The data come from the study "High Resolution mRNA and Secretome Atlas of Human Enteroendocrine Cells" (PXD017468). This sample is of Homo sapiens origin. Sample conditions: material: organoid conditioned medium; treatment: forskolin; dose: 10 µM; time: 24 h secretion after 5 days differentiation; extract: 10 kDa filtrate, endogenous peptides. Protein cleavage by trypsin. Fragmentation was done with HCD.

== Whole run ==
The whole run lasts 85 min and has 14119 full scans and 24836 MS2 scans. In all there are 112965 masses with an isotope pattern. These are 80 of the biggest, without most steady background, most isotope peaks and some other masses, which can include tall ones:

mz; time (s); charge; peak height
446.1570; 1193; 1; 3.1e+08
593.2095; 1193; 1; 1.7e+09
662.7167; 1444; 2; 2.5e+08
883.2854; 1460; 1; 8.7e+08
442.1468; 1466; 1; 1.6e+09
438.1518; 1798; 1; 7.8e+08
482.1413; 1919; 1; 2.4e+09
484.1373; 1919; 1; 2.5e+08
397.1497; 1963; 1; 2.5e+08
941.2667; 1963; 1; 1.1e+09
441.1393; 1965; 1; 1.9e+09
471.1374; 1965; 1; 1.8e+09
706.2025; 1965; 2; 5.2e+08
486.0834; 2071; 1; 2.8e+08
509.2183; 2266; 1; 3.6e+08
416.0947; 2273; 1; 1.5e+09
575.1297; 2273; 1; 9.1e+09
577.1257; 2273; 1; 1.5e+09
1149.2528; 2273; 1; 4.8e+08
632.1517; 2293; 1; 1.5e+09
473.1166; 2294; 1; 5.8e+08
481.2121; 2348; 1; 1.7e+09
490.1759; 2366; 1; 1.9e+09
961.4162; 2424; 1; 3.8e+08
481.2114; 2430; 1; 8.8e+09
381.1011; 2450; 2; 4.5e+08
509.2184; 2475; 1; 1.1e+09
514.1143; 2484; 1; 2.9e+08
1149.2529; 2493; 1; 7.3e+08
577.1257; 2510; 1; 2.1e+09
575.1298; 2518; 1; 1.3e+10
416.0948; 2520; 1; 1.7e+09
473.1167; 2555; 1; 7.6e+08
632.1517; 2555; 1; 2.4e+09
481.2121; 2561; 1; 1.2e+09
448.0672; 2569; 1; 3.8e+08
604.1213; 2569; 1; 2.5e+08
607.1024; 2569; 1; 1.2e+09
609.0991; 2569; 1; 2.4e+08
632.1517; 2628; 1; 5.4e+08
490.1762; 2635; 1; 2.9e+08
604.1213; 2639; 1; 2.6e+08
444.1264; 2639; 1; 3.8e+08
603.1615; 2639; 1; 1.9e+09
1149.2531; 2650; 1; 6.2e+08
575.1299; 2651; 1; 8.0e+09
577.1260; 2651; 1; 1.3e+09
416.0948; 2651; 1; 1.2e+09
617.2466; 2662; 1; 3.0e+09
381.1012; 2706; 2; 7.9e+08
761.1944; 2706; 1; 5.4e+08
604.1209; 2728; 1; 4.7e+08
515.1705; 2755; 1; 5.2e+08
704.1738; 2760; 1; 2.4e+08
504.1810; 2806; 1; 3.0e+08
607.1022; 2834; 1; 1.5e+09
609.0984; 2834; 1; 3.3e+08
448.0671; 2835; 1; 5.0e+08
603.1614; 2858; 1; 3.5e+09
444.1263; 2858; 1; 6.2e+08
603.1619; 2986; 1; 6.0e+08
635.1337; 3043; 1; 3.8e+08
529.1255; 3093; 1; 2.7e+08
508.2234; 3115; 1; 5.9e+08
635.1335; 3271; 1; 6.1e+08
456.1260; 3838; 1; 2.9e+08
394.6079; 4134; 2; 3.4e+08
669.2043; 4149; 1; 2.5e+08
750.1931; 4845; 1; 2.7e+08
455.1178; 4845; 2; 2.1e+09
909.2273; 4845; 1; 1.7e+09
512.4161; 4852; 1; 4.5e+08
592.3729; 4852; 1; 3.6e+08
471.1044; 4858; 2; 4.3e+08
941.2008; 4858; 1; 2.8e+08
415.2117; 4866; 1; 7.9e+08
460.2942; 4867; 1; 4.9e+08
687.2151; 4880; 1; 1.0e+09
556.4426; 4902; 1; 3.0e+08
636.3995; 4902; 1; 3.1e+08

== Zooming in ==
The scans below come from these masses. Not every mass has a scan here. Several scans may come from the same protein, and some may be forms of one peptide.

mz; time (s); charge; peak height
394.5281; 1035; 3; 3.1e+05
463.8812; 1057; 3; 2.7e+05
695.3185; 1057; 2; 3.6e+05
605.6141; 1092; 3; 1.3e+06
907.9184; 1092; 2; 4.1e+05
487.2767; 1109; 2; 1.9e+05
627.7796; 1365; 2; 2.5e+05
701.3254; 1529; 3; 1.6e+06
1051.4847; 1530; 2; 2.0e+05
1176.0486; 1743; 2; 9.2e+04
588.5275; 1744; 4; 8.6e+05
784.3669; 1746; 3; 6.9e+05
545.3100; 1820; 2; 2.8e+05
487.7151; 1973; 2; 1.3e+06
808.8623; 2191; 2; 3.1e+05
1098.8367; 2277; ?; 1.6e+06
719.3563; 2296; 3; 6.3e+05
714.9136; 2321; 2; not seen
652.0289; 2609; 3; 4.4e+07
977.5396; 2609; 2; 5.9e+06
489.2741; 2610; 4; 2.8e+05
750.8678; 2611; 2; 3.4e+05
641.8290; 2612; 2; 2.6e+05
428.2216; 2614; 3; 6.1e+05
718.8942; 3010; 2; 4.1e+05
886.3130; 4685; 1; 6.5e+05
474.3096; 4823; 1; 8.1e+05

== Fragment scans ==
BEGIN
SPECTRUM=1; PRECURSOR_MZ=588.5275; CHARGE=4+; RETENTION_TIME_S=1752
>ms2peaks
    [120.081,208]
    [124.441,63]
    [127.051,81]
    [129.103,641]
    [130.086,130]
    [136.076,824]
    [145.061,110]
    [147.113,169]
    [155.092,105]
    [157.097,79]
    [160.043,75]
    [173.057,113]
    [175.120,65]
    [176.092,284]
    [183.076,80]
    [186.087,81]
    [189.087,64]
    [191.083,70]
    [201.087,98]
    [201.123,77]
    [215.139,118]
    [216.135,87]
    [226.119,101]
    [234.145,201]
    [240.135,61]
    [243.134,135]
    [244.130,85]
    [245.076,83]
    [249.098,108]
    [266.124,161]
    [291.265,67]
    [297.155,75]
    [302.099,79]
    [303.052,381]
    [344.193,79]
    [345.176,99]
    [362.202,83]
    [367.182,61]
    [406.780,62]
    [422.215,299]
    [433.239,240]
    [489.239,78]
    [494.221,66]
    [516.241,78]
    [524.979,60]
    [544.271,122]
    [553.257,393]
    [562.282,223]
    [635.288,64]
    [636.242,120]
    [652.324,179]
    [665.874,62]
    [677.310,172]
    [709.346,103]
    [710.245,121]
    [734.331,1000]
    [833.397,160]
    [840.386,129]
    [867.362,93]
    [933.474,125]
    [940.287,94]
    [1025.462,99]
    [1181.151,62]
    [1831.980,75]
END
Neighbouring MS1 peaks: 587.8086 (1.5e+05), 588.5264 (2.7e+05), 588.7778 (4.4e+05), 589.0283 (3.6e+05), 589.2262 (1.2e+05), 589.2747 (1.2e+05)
Candidate: HQGVMVGMGQKDSYVGDEAQSK
ID confidence: 0.99
Competing matches: nothing close
Protein: Actin, cytoplasmic 2 (ACTG1, P63261) (or a close relative)
Peak annotations: 147.113 y1, 234.145 y2, 362.202 y3, 433.239 y4, 562.282 y5, 677.310 y6, 734.331 y7, 833.397 y8, 266.124 b2, 422.215 b4, 553.257 b5, 652.324 b6, 709.346 b7, 840.386 b8, 1025.462 b10, 129.103 y1-H2O, 130.086 y1-NH3, 216.135 y2-H2O, 344.193 y3-H2O, 345.176 y3-NH3, 544.271 y5-H2O, 249.098 b2-NH3, 145.061 internal GD-CO, 157.097 internal GV, 173.057 internal GD, 183.076 internal EA-H2O, 186.087 internal QG, 201.087 internal EA, 244.130 internal KD, 245.076 internal DE, 302.099 internal GDE, 494.221 internal KDSY, 136.076 imm Y

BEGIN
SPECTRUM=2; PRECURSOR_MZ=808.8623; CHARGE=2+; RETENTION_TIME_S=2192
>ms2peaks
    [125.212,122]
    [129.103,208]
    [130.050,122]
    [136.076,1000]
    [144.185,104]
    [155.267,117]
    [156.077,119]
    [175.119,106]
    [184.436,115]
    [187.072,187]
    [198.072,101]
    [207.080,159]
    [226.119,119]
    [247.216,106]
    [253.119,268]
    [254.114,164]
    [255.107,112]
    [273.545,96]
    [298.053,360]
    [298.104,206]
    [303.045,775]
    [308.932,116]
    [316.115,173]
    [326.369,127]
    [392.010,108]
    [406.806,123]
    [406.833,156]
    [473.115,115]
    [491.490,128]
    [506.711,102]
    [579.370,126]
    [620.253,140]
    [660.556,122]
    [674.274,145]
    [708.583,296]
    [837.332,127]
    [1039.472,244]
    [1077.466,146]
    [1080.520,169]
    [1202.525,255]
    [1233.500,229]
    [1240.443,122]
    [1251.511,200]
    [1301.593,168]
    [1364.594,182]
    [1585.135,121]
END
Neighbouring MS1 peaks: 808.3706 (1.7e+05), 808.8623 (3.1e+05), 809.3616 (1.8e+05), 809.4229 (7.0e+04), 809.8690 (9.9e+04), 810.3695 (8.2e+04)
Candidate: EGEVYSADREDLYA
ID confidence: 0.90
Competing matches: nothing close
Protein: Pre-mRNA-processing-splicing factor 8 (PRPF8, Q6P2Q9)
Peak annotations: 253.119 y2, 1039.472 y9, 1202.525 y10, 1301.593 y11, 187.072 b2, 316.115 b3, 1251.511 b11, 1364.594 b12, 298.104 b3-H2O, 1233.500 b11-H2O, 136.076 imm Y

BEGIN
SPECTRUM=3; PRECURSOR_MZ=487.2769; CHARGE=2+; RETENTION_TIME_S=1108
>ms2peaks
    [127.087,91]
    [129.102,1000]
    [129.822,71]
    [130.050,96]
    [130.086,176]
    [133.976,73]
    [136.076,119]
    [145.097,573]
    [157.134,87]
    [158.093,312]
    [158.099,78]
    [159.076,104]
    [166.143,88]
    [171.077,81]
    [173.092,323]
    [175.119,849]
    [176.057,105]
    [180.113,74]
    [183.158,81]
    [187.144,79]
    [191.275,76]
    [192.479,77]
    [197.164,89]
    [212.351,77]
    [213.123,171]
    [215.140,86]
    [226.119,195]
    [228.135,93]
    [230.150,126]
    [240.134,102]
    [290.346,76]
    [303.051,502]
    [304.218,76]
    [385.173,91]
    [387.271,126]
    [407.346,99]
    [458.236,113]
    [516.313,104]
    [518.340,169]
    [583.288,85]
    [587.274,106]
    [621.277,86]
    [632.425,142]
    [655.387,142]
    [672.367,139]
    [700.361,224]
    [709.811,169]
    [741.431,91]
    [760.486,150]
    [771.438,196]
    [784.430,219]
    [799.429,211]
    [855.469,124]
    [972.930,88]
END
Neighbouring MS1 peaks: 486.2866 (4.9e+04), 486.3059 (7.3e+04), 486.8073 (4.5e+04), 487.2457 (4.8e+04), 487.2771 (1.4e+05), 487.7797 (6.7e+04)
Candidate: TAEREIVR
ID confidence: 0.98
Competing matches: nothing close
Protein: Actin, cytoplasmic 2 (ACTG1, P63261) (or a close relative)
Peak annotations: 175.119 y1, 387.271 y3, 516.313 y4, 173.092 b2, 458.236 b4, 587.274 b5, 700.361 b6, 799.429 b7, 158.093 y1-NH3, 655.387 y5-NH3, 784.430 y6-NH3, 855.469 y7-NH3, 145.097 a2, 672.367 a6, 771.438 a7

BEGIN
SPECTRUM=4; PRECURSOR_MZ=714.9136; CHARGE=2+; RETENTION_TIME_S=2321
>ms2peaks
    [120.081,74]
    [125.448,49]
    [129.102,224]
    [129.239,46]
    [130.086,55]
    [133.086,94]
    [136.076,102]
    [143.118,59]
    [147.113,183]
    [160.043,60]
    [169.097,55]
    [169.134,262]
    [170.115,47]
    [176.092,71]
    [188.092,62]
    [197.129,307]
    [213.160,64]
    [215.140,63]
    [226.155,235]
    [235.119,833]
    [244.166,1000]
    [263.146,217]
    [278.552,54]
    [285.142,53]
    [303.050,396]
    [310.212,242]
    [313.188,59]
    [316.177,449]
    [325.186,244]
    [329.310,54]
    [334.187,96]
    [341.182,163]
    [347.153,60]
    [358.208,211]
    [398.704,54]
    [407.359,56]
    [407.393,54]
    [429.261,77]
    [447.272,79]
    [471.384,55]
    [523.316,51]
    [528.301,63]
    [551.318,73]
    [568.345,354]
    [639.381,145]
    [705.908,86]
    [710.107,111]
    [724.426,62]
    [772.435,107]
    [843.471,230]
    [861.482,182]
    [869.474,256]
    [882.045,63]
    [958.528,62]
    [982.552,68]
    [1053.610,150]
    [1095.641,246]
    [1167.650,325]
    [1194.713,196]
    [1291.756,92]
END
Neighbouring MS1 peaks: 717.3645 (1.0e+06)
Candidate: HPVLLTEAPLNPK
ID confidence: 0.99
Competing matches: nothing close
Protein: Actin, cytoplasmic 2 (ACTG1, P63261) (or a close relative)
Peak annotations: 147.113 y1, 244.166 y2, 358.208 y3, 568.345 y5, 639.381 y6, 869.474 y8, 982.552 y9, 1095.641 y10, 1194.713 y11, 1291.756 y12, 235.119 b2, 334.187 b3, 447.272 b4, 861.482 b8, 958.528 b9, 129.102 y1-H2O, 130.086 y1-NH3, 226.155 y2-H2O, 341.182 y3-NH3, 551.318 y5-NH3, 316.177 b3-H2O, 429.261 b4-H2O, 772.435 b7-H2O, 843.471 b8-H2O, 1053.610 b10-H2O, 1167.650 b11-H2O, 705.908 precursor-H2O++, 169.097 internal AP, 169.134 internal PV-CO, 197.129 internal PV, 213.160 internal VL, 215.140 internal LT, 310.212 internal PVL, 325.186 internal PLN

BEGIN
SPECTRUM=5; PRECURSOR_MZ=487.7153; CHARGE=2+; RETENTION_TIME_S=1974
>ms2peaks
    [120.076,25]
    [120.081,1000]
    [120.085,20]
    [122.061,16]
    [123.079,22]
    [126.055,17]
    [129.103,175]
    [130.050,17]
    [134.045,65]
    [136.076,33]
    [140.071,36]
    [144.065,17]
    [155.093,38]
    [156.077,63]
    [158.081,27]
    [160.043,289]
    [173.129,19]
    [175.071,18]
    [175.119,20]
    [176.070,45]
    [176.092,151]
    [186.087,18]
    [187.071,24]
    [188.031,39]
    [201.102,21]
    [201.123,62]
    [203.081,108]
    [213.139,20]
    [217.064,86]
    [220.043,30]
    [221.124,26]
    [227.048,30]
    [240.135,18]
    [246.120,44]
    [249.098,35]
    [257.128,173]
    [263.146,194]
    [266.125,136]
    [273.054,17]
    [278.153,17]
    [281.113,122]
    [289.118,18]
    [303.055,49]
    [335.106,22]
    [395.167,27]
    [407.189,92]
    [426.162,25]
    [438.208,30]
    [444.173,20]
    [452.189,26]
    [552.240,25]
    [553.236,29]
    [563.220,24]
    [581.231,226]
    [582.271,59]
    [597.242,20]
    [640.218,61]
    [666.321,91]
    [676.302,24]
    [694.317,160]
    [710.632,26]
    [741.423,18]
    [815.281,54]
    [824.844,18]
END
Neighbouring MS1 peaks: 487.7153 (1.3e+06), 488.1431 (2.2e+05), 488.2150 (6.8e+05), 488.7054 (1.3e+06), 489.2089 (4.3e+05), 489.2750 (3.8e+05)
Candidate: HQEGEIFD
ID confidence: 0.99
Competing matches: nothing close
Protein: Large ribosomal subunit protein eL6 (RPL6, Q02878)
Peak annotations: 134.045 y1, 281.113 y2, 266.125 b2, 395.167 b3, 452.189 b4, 581.231 b5, 694.317 b6, 249.098 b2-NH3, 563.220 b5-H2O, 676.302 b6-H2O, 553.236 a5, 666.321 a6, 187.071 internal EG, 444.173 internal QEGE, 120.081 imm F

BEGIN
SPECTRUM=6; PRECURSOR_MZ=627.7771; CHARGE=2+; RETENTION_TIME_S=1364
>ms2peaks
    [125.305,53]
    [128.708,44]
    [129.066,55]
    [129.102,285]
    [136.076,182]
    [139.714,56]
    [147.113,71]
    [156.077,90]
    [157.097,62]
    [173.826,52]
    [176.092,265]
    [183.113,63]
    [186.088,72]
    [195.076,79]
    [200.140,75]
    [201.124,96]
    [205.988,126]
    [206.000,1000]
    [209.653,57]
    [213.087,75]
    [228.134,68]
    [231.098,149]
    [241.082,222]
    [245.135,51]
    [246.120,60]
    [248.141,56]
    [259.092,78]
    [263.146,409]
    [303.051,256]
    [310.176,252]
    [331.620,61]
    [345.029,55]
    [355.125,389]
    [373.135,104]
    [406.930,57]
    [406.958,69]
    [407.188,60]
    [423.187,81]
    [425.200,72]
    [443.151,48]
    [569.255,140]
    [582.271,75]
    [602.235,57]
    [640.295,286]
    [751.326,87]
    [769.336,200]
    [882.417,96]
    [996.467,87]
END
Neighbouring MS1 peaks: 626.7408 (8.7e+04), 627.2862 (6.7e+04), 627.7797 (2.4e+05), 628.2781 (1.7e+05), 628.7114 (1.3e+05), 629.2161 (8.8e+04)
Candidate: EENLEASGDYK
ID confidence: 0.99
Competing matches: nothing close
Protein: X-ray repair cross-complementing protein 6 (XRCC6, P12956)
Peak annotations: 147.113 y1, 310.176 y2, 425.200 y3, 569.255 y5, 640.295 y6, 769.336 y7, 882.417 y8, 996.467 y9, 259.092 b2, 373.135 b3, 129.102 y1-H2O, 407.188 y3-H2O, 751.326 y7-H2O, 241.082 b2-H2O, 355.125 b3-H2O, 231.098 a2, 136.076 imm Y

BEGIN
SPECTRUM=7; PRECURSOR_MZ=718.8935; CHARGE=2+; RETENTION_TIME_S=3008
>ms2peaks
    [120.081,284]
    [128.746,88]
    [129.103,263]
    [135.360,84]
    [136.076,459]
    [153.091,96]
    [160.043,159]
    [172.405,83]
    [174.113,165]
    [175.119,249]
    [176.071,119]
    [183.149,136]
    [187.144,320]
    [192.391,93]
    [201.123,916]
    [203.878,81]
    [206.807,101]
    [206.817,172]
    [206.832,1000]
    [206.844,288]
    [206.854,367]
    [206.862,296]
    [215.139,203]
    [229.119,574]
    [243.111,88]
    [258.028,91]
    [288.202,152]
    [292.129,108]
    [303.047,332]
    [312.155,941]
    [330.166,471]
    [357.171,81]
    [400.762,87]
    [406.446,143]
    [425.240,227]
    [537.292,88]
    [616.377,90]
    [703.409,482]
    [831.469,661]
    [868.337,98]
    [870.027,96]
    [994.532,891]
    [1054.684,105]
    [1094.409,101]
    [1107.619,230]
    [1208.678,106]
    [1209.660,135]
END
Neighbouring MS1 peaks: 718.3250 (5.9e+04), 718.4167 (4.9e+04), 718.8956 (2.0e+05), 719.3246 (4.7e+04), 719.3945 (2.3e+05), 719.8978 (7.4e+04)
Candidate: DLTLYQSNTILR
ID confidence: 0.99
Competing matches: nothing close
Protein: Glutathione S-transferase P (GSTP1, P09211)
Peak annotations: 175.119 y1, 288.202 y2, 616.377 y5, 703.409 y6, 831.469 y7, 994.532 y8, 1107.619 y9, 1208.678 y10, 229.119 b2, 330.166 b3, 312.155 b3-H2O, 425.240 b4-H2O, 201.123 a2, 187.144 internal LT-CO, 215.139 internal LT, 292.129 internal YQ, 136.076 imm Y

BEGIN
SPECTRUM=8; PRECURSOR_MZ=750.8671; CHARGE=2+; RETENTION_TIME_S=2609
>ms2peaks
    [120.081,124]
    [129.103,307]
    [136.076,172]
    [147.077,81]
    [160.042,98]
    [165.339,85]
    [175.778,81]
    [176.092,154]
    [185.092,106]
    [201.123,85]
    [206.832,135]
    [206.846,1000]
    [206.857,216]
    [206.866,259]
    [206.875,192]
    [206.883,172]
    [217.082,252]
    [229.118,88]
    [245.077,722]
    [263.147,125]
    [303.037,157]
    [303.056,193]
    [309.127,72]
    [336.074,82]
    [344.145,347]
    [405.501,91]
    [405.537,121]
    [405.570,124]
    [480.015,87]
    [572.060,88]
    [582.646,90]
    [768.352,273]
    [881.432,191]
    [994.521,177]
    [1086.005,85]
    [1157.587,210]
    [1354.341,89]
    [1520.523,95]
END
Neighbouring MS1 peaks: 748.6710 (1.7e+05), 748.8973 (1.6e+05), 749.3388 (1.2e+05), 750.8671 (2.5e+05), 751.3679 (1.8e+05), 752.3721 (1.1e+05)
Candidate: DEVYLIDSGAQYK
ID confidence: 0.90
Competing matches: nothing close
Protein: Xaa-Pro aminopeptidase 1 (XPNPEP1, Q9NQW7)
Peak annotations: 768.352 y7, 881.432 y8, 994.521 y9, 1157.587 y10, 245.077 b2, 344.145 b3, 129.103 y1-H2O, 217.082 a2, 136.076 imm Y

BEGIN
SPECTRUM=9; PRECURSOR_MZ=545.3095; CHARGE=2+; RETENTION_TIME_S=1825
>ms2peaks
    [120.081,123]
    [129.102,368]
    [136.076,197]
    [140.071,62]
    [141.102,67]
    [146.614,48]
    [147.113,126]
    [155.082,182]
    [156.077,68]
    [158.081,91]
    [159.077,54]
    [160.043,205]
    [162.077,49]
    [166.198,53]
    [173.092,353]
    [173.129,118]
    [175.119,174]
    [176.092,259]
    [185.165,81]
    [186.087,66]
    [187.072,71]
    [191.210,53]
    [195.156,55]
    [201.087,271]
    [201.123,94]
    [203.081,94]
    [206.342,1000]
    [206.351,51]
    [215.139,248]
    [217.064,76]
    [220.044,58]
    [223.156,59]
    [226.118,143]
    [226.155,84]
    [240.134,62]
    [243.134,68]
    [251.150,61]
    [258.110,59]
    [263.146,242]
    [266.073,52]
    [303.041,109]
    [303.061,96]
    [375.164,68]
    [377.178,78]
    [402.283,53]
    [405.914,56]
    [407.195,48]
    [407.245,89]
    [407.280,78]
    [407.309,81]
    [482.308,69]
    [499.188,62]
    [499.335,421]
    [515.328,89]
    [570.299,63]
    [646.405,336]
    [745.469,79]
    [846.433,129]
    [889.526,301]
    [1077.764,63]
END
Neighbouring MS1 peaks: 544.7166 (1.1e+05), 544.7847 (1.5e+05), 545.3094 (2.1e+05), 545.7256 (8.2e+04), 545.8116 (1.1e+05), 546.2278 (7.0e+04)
Candidate: AEGSVFPKVR
ID confidence: 0.99
Competing matches: nothing close
Protein: Mucin-13 (MUC13, Q9H3R2)
Peak annotations: 175.119 y1, 402.283 y3, 499.335 y4, 646.405 y5, 745.469 y6, 889.526 y8, 201.087 b2, 258.110 b3, 482.308 y4-NH3, 173.092 a2, 120.081 imm F

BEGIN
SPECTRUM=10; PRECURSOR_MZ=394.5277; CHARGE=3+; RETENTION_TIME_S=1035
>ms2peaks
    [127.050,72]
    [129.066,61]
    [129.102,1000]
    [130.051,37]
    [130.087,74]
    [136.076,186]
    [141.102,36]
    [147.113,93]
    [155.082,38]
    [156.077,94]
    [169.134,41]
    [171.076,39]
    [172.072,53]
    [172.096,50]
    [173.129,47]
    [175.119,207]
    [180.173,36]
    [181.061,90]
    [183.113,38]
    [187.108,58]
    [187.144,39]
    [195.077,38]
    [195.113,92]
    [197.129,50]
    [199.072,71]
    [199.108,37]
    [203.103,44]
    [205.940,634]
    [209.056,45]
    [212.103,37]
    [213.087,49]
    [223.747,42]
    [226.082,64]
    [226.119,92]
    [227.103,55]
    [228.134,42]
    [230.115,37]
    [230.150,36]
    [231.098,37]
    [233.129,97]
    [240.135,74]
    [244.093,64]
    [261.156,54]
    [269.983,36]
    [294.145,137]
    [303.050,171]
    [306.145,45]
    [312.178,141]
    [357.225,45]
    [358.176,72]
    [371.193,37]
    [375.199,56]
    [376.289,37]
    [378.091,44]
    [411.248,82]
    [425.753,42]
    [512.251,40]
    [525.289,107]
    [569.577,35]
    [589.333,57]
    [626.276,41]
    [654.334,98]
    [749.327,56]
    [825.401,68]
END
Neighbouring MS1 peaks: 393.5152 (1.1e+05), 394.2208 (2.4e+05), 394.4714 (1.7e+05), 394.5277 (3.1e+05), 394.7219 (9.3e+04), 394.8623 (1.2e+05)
Candidate: ENLGNENVHR
ID confidence: 0.90
Competing matches: nothing close
Protein: Importin subunit beta-1 (KPNB1, Q14974)
Peak annotations: 175.119 y1, 312.178 y2, 411.248 y3, 525.289 y4, 654.334 y5, 825.401 y7, 244.093 b2, 226.082 b2-H2O

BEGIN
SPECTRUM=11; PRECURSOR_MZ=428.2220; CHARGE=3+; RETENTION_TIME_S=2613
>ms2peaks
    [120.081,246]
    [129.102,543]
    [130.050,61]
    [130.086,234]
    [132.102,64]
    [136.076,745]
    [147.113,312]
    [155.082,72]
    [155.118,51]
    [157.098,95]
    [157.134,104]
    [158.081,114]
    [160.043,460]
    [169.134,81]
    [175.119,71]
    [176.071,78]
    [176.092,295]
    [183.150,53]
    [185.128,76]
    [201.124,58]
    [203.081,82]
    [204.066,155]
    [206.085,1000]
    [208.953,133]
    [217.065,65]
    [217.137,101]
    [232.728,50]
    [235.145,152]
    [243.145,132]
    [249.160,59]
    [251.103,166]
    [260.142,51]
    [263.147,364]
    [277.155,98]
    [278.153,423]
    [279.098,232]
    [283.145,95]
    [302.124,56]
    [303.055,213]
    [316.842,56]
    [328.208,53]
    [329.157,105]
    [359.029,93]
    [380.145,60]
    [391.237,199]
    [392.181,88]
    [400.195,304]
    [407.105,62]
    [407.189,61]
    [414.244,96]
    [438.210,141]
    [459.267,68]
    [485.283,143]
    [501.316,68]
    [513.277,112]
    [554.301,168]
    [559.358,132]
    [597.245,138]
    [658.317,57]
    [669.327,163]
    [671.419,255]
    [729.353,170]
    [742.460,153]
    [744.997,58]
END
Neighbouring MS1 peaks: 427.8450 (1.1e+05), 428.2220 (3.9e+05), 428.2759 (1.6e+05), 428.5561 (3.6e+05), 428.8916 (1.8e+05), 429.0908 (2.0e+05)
Candidate: AGRDLTDYLMK
ID confidence: 0.99
Competing matches: nothing close
Protein: Actin, cytoplasmic 2 (ACTG1, P63261) (or a close relative)
Peak annotations: 147.113 y1, 278.153 y2, 391.237 y3, 554.301 y4, 669.327 y5, 400.195 b4, 513.277 b5, 729.353 b7, 129.102 y1-H2O, 130.086 y1-NH3, 260.142 y2-H2O, 485.283 a5, 329.157 internal GRD, 380.145 internal TDY, 392.181 internal DYL, 136.076 imm Y

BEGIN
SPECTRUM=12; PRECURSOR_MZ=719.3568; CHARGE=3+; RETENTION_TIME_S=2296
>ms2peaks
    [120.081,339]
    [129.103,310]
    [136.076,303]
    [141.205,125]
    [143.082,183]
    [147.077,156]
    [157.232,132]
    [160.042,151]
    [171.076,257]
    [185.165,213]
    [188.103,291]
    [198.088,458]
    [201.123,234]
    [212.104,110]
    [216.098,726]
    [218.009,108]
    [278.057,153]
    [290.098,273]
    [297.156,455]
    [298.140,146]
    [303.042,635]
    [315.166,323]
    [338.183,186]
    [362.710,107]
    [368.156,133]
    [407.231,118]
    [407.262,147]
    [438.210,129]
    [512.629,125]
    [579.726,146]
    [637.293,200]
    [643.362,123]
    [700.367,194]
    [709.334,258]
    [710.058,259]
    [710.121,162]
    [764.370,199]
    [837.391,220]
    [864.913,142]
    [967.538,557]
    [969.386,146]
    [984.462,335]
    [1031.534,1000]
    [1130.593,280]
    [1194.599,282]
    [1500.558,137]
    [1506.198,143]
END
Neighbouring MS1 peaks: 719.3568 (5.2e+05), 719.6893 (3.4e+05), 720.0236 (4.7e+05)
Candidate: NTVLSGGTTMYPGIADRM(+15.99)QK
ID confidence: 0.85
Competing matches: nothing close
Protein: Actin, cytoplasmic 2 (ACTG1, P63261) (or a close relative)
Peak annotations: 764.370 y6, 1031.534 y9, 1194.599 y10, 864.913 y16++, 216.098 b2, 315.166 b3, 129.103 y1-H2O, 967.538 y9-CH4SO, 1130.593 y10-CH4SO, 198.088 b2-H2O, 297.156 b3-H2O, 298.140 b3-NH3, 188.103 a2, 136.076 imm Y

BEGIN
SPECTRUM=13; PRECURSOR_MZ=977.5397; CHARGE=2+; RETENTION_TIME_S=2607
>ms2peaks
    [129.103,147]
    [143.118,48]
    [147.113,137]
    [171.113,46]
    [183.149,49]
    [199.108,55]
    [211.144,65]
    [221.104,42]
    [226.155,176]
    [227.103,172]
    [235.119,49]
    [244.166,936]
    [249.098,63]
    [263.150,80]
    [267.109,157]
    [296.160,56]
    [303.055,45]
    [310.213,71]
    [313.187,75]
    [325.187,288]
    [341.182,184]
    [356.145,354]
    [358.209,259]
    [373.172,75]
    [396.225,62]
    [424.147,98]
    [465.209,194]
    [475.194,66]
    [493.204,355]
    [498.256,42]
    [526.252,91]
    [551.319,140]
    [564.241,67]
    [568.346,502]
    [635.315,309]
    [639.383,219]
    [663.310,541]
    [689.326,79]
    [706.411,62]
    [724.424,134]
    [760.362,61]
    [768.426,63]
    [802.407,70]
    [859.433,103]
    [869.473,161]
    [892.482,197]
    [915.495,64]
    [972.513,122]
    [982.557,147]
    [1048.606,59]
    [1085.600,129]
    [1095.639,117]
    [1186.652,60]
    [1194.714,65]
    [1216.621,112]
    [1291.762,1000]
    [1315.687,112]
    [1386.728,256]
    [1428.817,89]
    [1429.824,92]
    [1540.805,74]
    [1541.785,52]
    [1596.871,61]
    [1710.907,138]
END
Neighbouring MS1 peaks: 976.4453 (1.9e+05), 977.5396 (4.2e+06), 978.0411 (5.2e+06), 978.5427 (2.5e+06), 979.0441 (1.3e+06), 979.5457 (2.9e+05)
Relative to scan 4, this peptide measures about 525.25 Da heavier. Recurring here: that scan's y3, y5, y6, y8, y9, y10, y11 and y12. Shifted by that mass: that scan's b2 to 760.362 (b7 here), b3 to 859.433 (b8 here), b4 to 972.513 (b9 here), b8 to 1386.728 (b13 here).
Candidate: VAPEEHPVLLTEAPLNPK
ID confidence: 0.99
Competing matches: nothing close
Protein: Actin, cytoplasmic 2 (ACTG1, P63261) (or a close relative)
Peak annotations: 147.113 y1, 244.166 y2, 358.209 y3, 568.346 y5, 639.383 y6, 768.426 y7, 869.473 y8, 982.557 y9, 1095.639 y10, 1194.714 y11, 1291.762 y12, 1428.817 y13, 892.482 y16++, 171.113 b2, 526.252 b5, 663.310 b6, 760.362 b7, 859.433 b8, 972.513 b9, 1085.600 b10, 1186.652 b11, 1315.687 b12, 1386.728 b13, 1596.871 b15, 1710.907 b16, 129.103 y1-H2O, 226.155 y2-H2O, 341.182 y3-NH3, 551.319 y5-NH3, 143.118 a2, 498.256 a5, 635.315 a6, 183.149 internal PL-CO, 199.108 internal PE-CO, 211.144 internal PL, 227.103 internal PE, 235.119 internal HP, 249.098 internal EH-H2O, 267.109 internal EH, 310.213 internal PVL, 325.187 internal PLN, 356.145 internal PEE, 396.225 internal APLN, 493.204 internal PEEH, 689.326 internal PEEHPV, 1429.824 y13 M+1

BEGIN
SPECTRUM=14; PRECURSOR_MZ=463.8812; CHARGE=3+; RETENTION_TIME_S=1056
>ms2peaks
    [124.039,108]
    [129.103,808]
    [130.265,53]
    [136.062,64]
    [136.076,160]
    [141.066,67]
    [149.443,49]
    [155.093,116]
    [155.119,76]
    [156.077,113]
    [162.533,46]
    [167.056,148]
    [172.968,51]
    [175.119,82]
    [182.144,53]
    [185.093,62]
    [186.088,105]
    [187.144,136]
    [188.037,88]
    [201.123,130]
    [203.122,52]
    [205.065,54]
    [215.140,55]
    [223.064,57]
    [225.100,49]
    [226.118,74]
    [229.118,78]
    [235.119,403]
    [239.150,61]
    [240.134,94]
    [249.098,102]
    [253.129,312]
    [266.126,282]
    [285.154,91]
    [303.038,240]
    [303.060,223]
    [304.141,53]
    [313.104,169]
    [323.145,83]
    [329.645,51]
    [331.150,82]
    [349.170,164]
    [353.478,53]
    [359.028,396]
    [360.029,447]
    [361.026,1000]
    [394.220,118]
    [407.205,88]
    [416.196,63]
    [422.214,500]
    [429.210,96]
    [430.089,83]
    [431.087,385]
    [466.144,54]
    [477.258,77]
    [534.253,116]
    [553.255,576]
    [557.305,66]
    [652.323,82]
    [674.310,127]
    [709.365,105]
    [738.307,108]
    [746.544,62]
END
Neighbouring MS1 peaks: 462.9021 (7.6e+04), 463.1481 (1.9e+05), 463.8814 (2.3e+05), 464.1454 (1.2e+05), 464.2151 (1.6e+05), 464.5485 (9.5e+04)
Compared with scan 1, this peptide measures about 961.46 Da lighter. Shared peaks include that scan's b2, b4, b5 and b6.
Candidate: HQGVMVGM(+15.99)GQKDS
ID confidence: 0.99
Competing matches: nothing close
Protein: Actin, cytoplasmic 2 (ACTG1, P63261) (or a close relative)
Peak annotations: 349.170 y3, 534.253 y5, 738.307 y7, 266.126 b2, 323.145 b3, 422.214 b4, 553.255 b5, 652.323 b6, 674.310 y7-CH4SO, 249.098 b2-NH3, 394.220 a4, 285.154 internal QGV, 416.196 internal QGVM, 429.210 internal GQKD

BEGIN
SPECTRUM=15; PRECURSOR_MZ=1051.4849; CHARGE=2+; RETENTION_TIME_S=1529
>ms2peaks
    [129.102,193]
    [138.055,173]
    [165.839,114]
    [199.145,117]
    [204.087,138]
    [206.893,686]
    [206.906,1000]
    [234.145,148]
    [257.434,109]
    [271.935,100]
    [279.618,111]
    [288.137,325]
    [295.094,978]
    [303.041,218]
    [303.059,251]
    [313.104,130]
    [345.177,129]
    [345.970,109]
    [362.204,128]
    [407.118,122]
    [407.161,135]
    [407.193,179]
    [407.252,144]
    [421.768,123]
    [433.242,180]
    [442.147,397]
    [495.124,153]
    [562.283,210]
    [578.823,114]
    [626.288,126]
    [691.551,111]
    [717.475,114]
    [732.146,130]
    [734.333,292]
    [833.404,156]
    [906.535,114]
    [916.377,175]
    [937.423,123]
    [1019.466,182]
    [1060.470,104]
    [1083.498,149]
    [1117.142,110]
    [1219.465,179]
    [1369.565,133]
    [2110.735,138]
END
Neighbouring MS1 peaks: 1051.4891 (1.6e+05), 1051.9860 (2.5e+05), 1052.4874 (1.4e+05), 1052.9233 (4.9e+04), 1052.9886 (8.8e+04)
Against scan 1, this peptide measures about 249.13 Da lighter. Recurring here: scan 1's y2, y3, y4, y5, y7 and y8.
Candidate: GVMVGM(+15.99)GQKDSYVGDEAQSK
ID confidence: 0.85
Competing matches: nothing close
Protein: Actin, cytoplasmic 2 (ACTG1, P63261) (or a close relative)
Peak annotations: 234.145 y2, 362.204 y3, 433.242 y4, 562.283 y5, 734.333 y7, 833.404 y8, 1083.498 y10, 288.137 b3, 1019.466 b10, 345.177 y3-NH3, 129.102 a2, 407.193 internal SYVG

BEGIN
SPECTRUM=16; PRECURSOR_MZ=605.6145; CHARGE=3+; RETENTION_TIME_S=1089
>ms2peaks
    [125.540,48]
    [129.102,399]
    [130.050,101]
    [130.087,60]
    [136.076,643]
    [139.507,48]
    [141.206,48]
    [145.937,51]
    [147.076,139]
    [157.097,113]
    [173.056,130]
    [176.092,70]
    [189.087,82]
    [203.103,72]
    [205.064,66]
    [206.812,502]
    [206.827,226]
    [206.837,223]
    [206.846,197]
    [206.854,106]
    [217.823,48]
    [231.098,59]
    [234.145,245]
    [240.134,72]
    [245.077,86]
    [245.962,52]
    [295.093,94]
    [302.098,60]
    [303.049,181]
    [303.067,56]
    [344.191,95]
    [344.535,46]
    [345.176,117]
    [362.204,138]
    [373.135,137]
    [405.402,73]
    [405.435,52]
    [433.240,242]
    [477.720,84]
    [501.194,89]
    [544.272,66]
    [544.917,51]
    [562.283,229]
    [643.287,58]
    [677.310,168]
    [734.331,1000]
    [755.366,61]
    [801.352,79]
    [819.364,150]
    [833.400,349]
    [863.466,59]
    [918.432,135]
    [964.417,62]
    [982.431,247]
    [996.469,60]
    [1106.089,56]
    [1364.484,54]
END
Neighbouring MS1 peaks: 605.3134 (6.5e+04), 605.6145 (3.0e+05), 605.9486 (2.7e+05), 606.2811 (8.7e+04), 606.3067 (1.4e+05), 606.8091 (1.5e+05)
Against scan 15, the neutral mass is about 287.13 Da lighter. The peaks in common include that scan's y2, y3, y4, y5, y7 and y8.
Candidate: VGM(+15.99)GQKDSYVGDEAQSK
ID confidence: 0.99
Competing matches: nothing close
Protein: Actin, cytoplasmic 2 (ACTG1, P63261) (or a close relative)
Peak annotations: 234.145 y2, 362.204 y3, 433.240 y4, 562.283 y5, 677.310 y6, 734.331 y7, 833.400 y8, 996.469 y9, 157.097 b2, 819.364 b8, 982.431 b9, 130.087 y1-NH3, 344.191 y3-H2O, 345.176 y3-NH3, 544.272 y5-H2O, 240.134 b3-CH4SO, 755.366 b8-CH4SO, 801.352 b8-H2O, 918.432 b9-CH4SO, 964.417 b9-H2O, 129.102 a2, 173.056 internal GD, 205.064 internal GM(+15.99), 245.077 internal DE, 302.098 internal GDE, 373.135 internal GDEA, 136.076 imm Y

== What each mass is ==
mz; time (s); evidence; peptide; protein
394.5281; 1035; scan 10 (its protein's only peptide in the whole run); ENLGNENVHR; KPNB1 (rests on one peptide)
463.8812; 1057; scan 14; HQGVMVGM(+15.99)GQKDS; ACTG1 (or a close relative)
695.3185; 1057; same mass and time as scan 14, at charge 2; HQGVMVGM(+15.99)GQKDS; ACTG1 (or a close relative)
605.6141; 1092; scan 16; VGM(+15.99)GQKDSYVGDEAQSK; ACTG1 (or a close relative)
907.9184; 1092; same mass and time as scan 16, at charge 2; VGM(+15.99)GQKDSYVGDEAQSK; ACTG1 (or a close relative)
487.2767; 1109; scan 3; TAEREIVR; ACTG1 (or a close relative)
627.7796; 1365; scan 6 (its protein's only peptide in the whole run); EENLEASGDYK; XRCC6 (rests on one peptide)
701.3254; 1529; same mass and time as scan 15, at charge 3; GVMVGM(+15.99)GQKDSYVGDEAQSK; ACTG1 (or a close relative)
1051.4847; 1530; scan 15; GVMVGM(+15.99)GQKDSYVGDEAQSK; ACTG1 (or a close relative)
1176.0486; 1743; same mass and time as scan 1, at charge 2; HQGVMVGMGQKDSYVGDEAQSK; ACTG1 (or a close relative)
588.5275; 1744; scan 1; HQGVMVGMGQKDSYVGDEAQSK; ACTG1 (or a close relative)
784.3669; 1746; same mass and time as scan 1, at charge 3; HQGVMVGMGQKDSYVGDEAQSK; ACTG1 (or a close relative)
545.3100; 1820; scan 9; AEGSVFPKVR; MUC13
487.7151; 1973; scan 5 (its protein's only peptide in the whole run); HQEGEIFD; RPL6 (rests on one peptide)
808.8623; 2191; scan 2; EGEVYSADREDLYA; PRPF8
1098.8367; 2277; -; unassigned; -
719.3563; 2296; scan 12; NTVLSGGTTMYPGIADRM(+15.99)QK; ACTG1 (or a close relative)
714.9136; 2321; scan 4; HPVLLTEAPLNPK; ACTG1 (or a close relative)
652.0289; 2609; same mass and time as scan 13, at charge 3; VAPEEHPVLLTEAPLNPK; ACTG1 (or a close relative)
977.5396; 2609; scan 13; VAPEEHPVLLTEAPLNPK; ACTG1 (or a close relative)
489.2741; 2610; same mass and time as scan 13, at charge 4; VAPEEHPVLLTEAPLNPK; ACTG1 (or a close relative)
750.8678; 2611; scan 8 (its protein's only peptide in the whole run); DEVYLIDSGAQYK; XPNPEP1 (rests on one peptide)
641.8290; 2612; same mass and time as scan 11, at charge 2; AGRDLTDYLMK; ACTG1 (or a close relative)
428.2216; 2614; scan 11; AGRDLTDYLMK; ACTG1 (or a close relative)
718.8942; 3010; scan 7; DLTLYQSNTILR; GSTP1
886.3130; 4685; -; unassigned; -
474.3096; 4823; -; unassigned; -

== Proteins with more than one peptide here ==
- Scans 1, 3, 4, 11, 12, 13, 14, 15 and 16: 9 peptides of Actin, cytoplasmic 2 (ACTG1, P63261). These scans cover residues 40-61, 96-113, 181-191, 203-210 and 296-315 of its 375 residues. Each could also come from a close relative.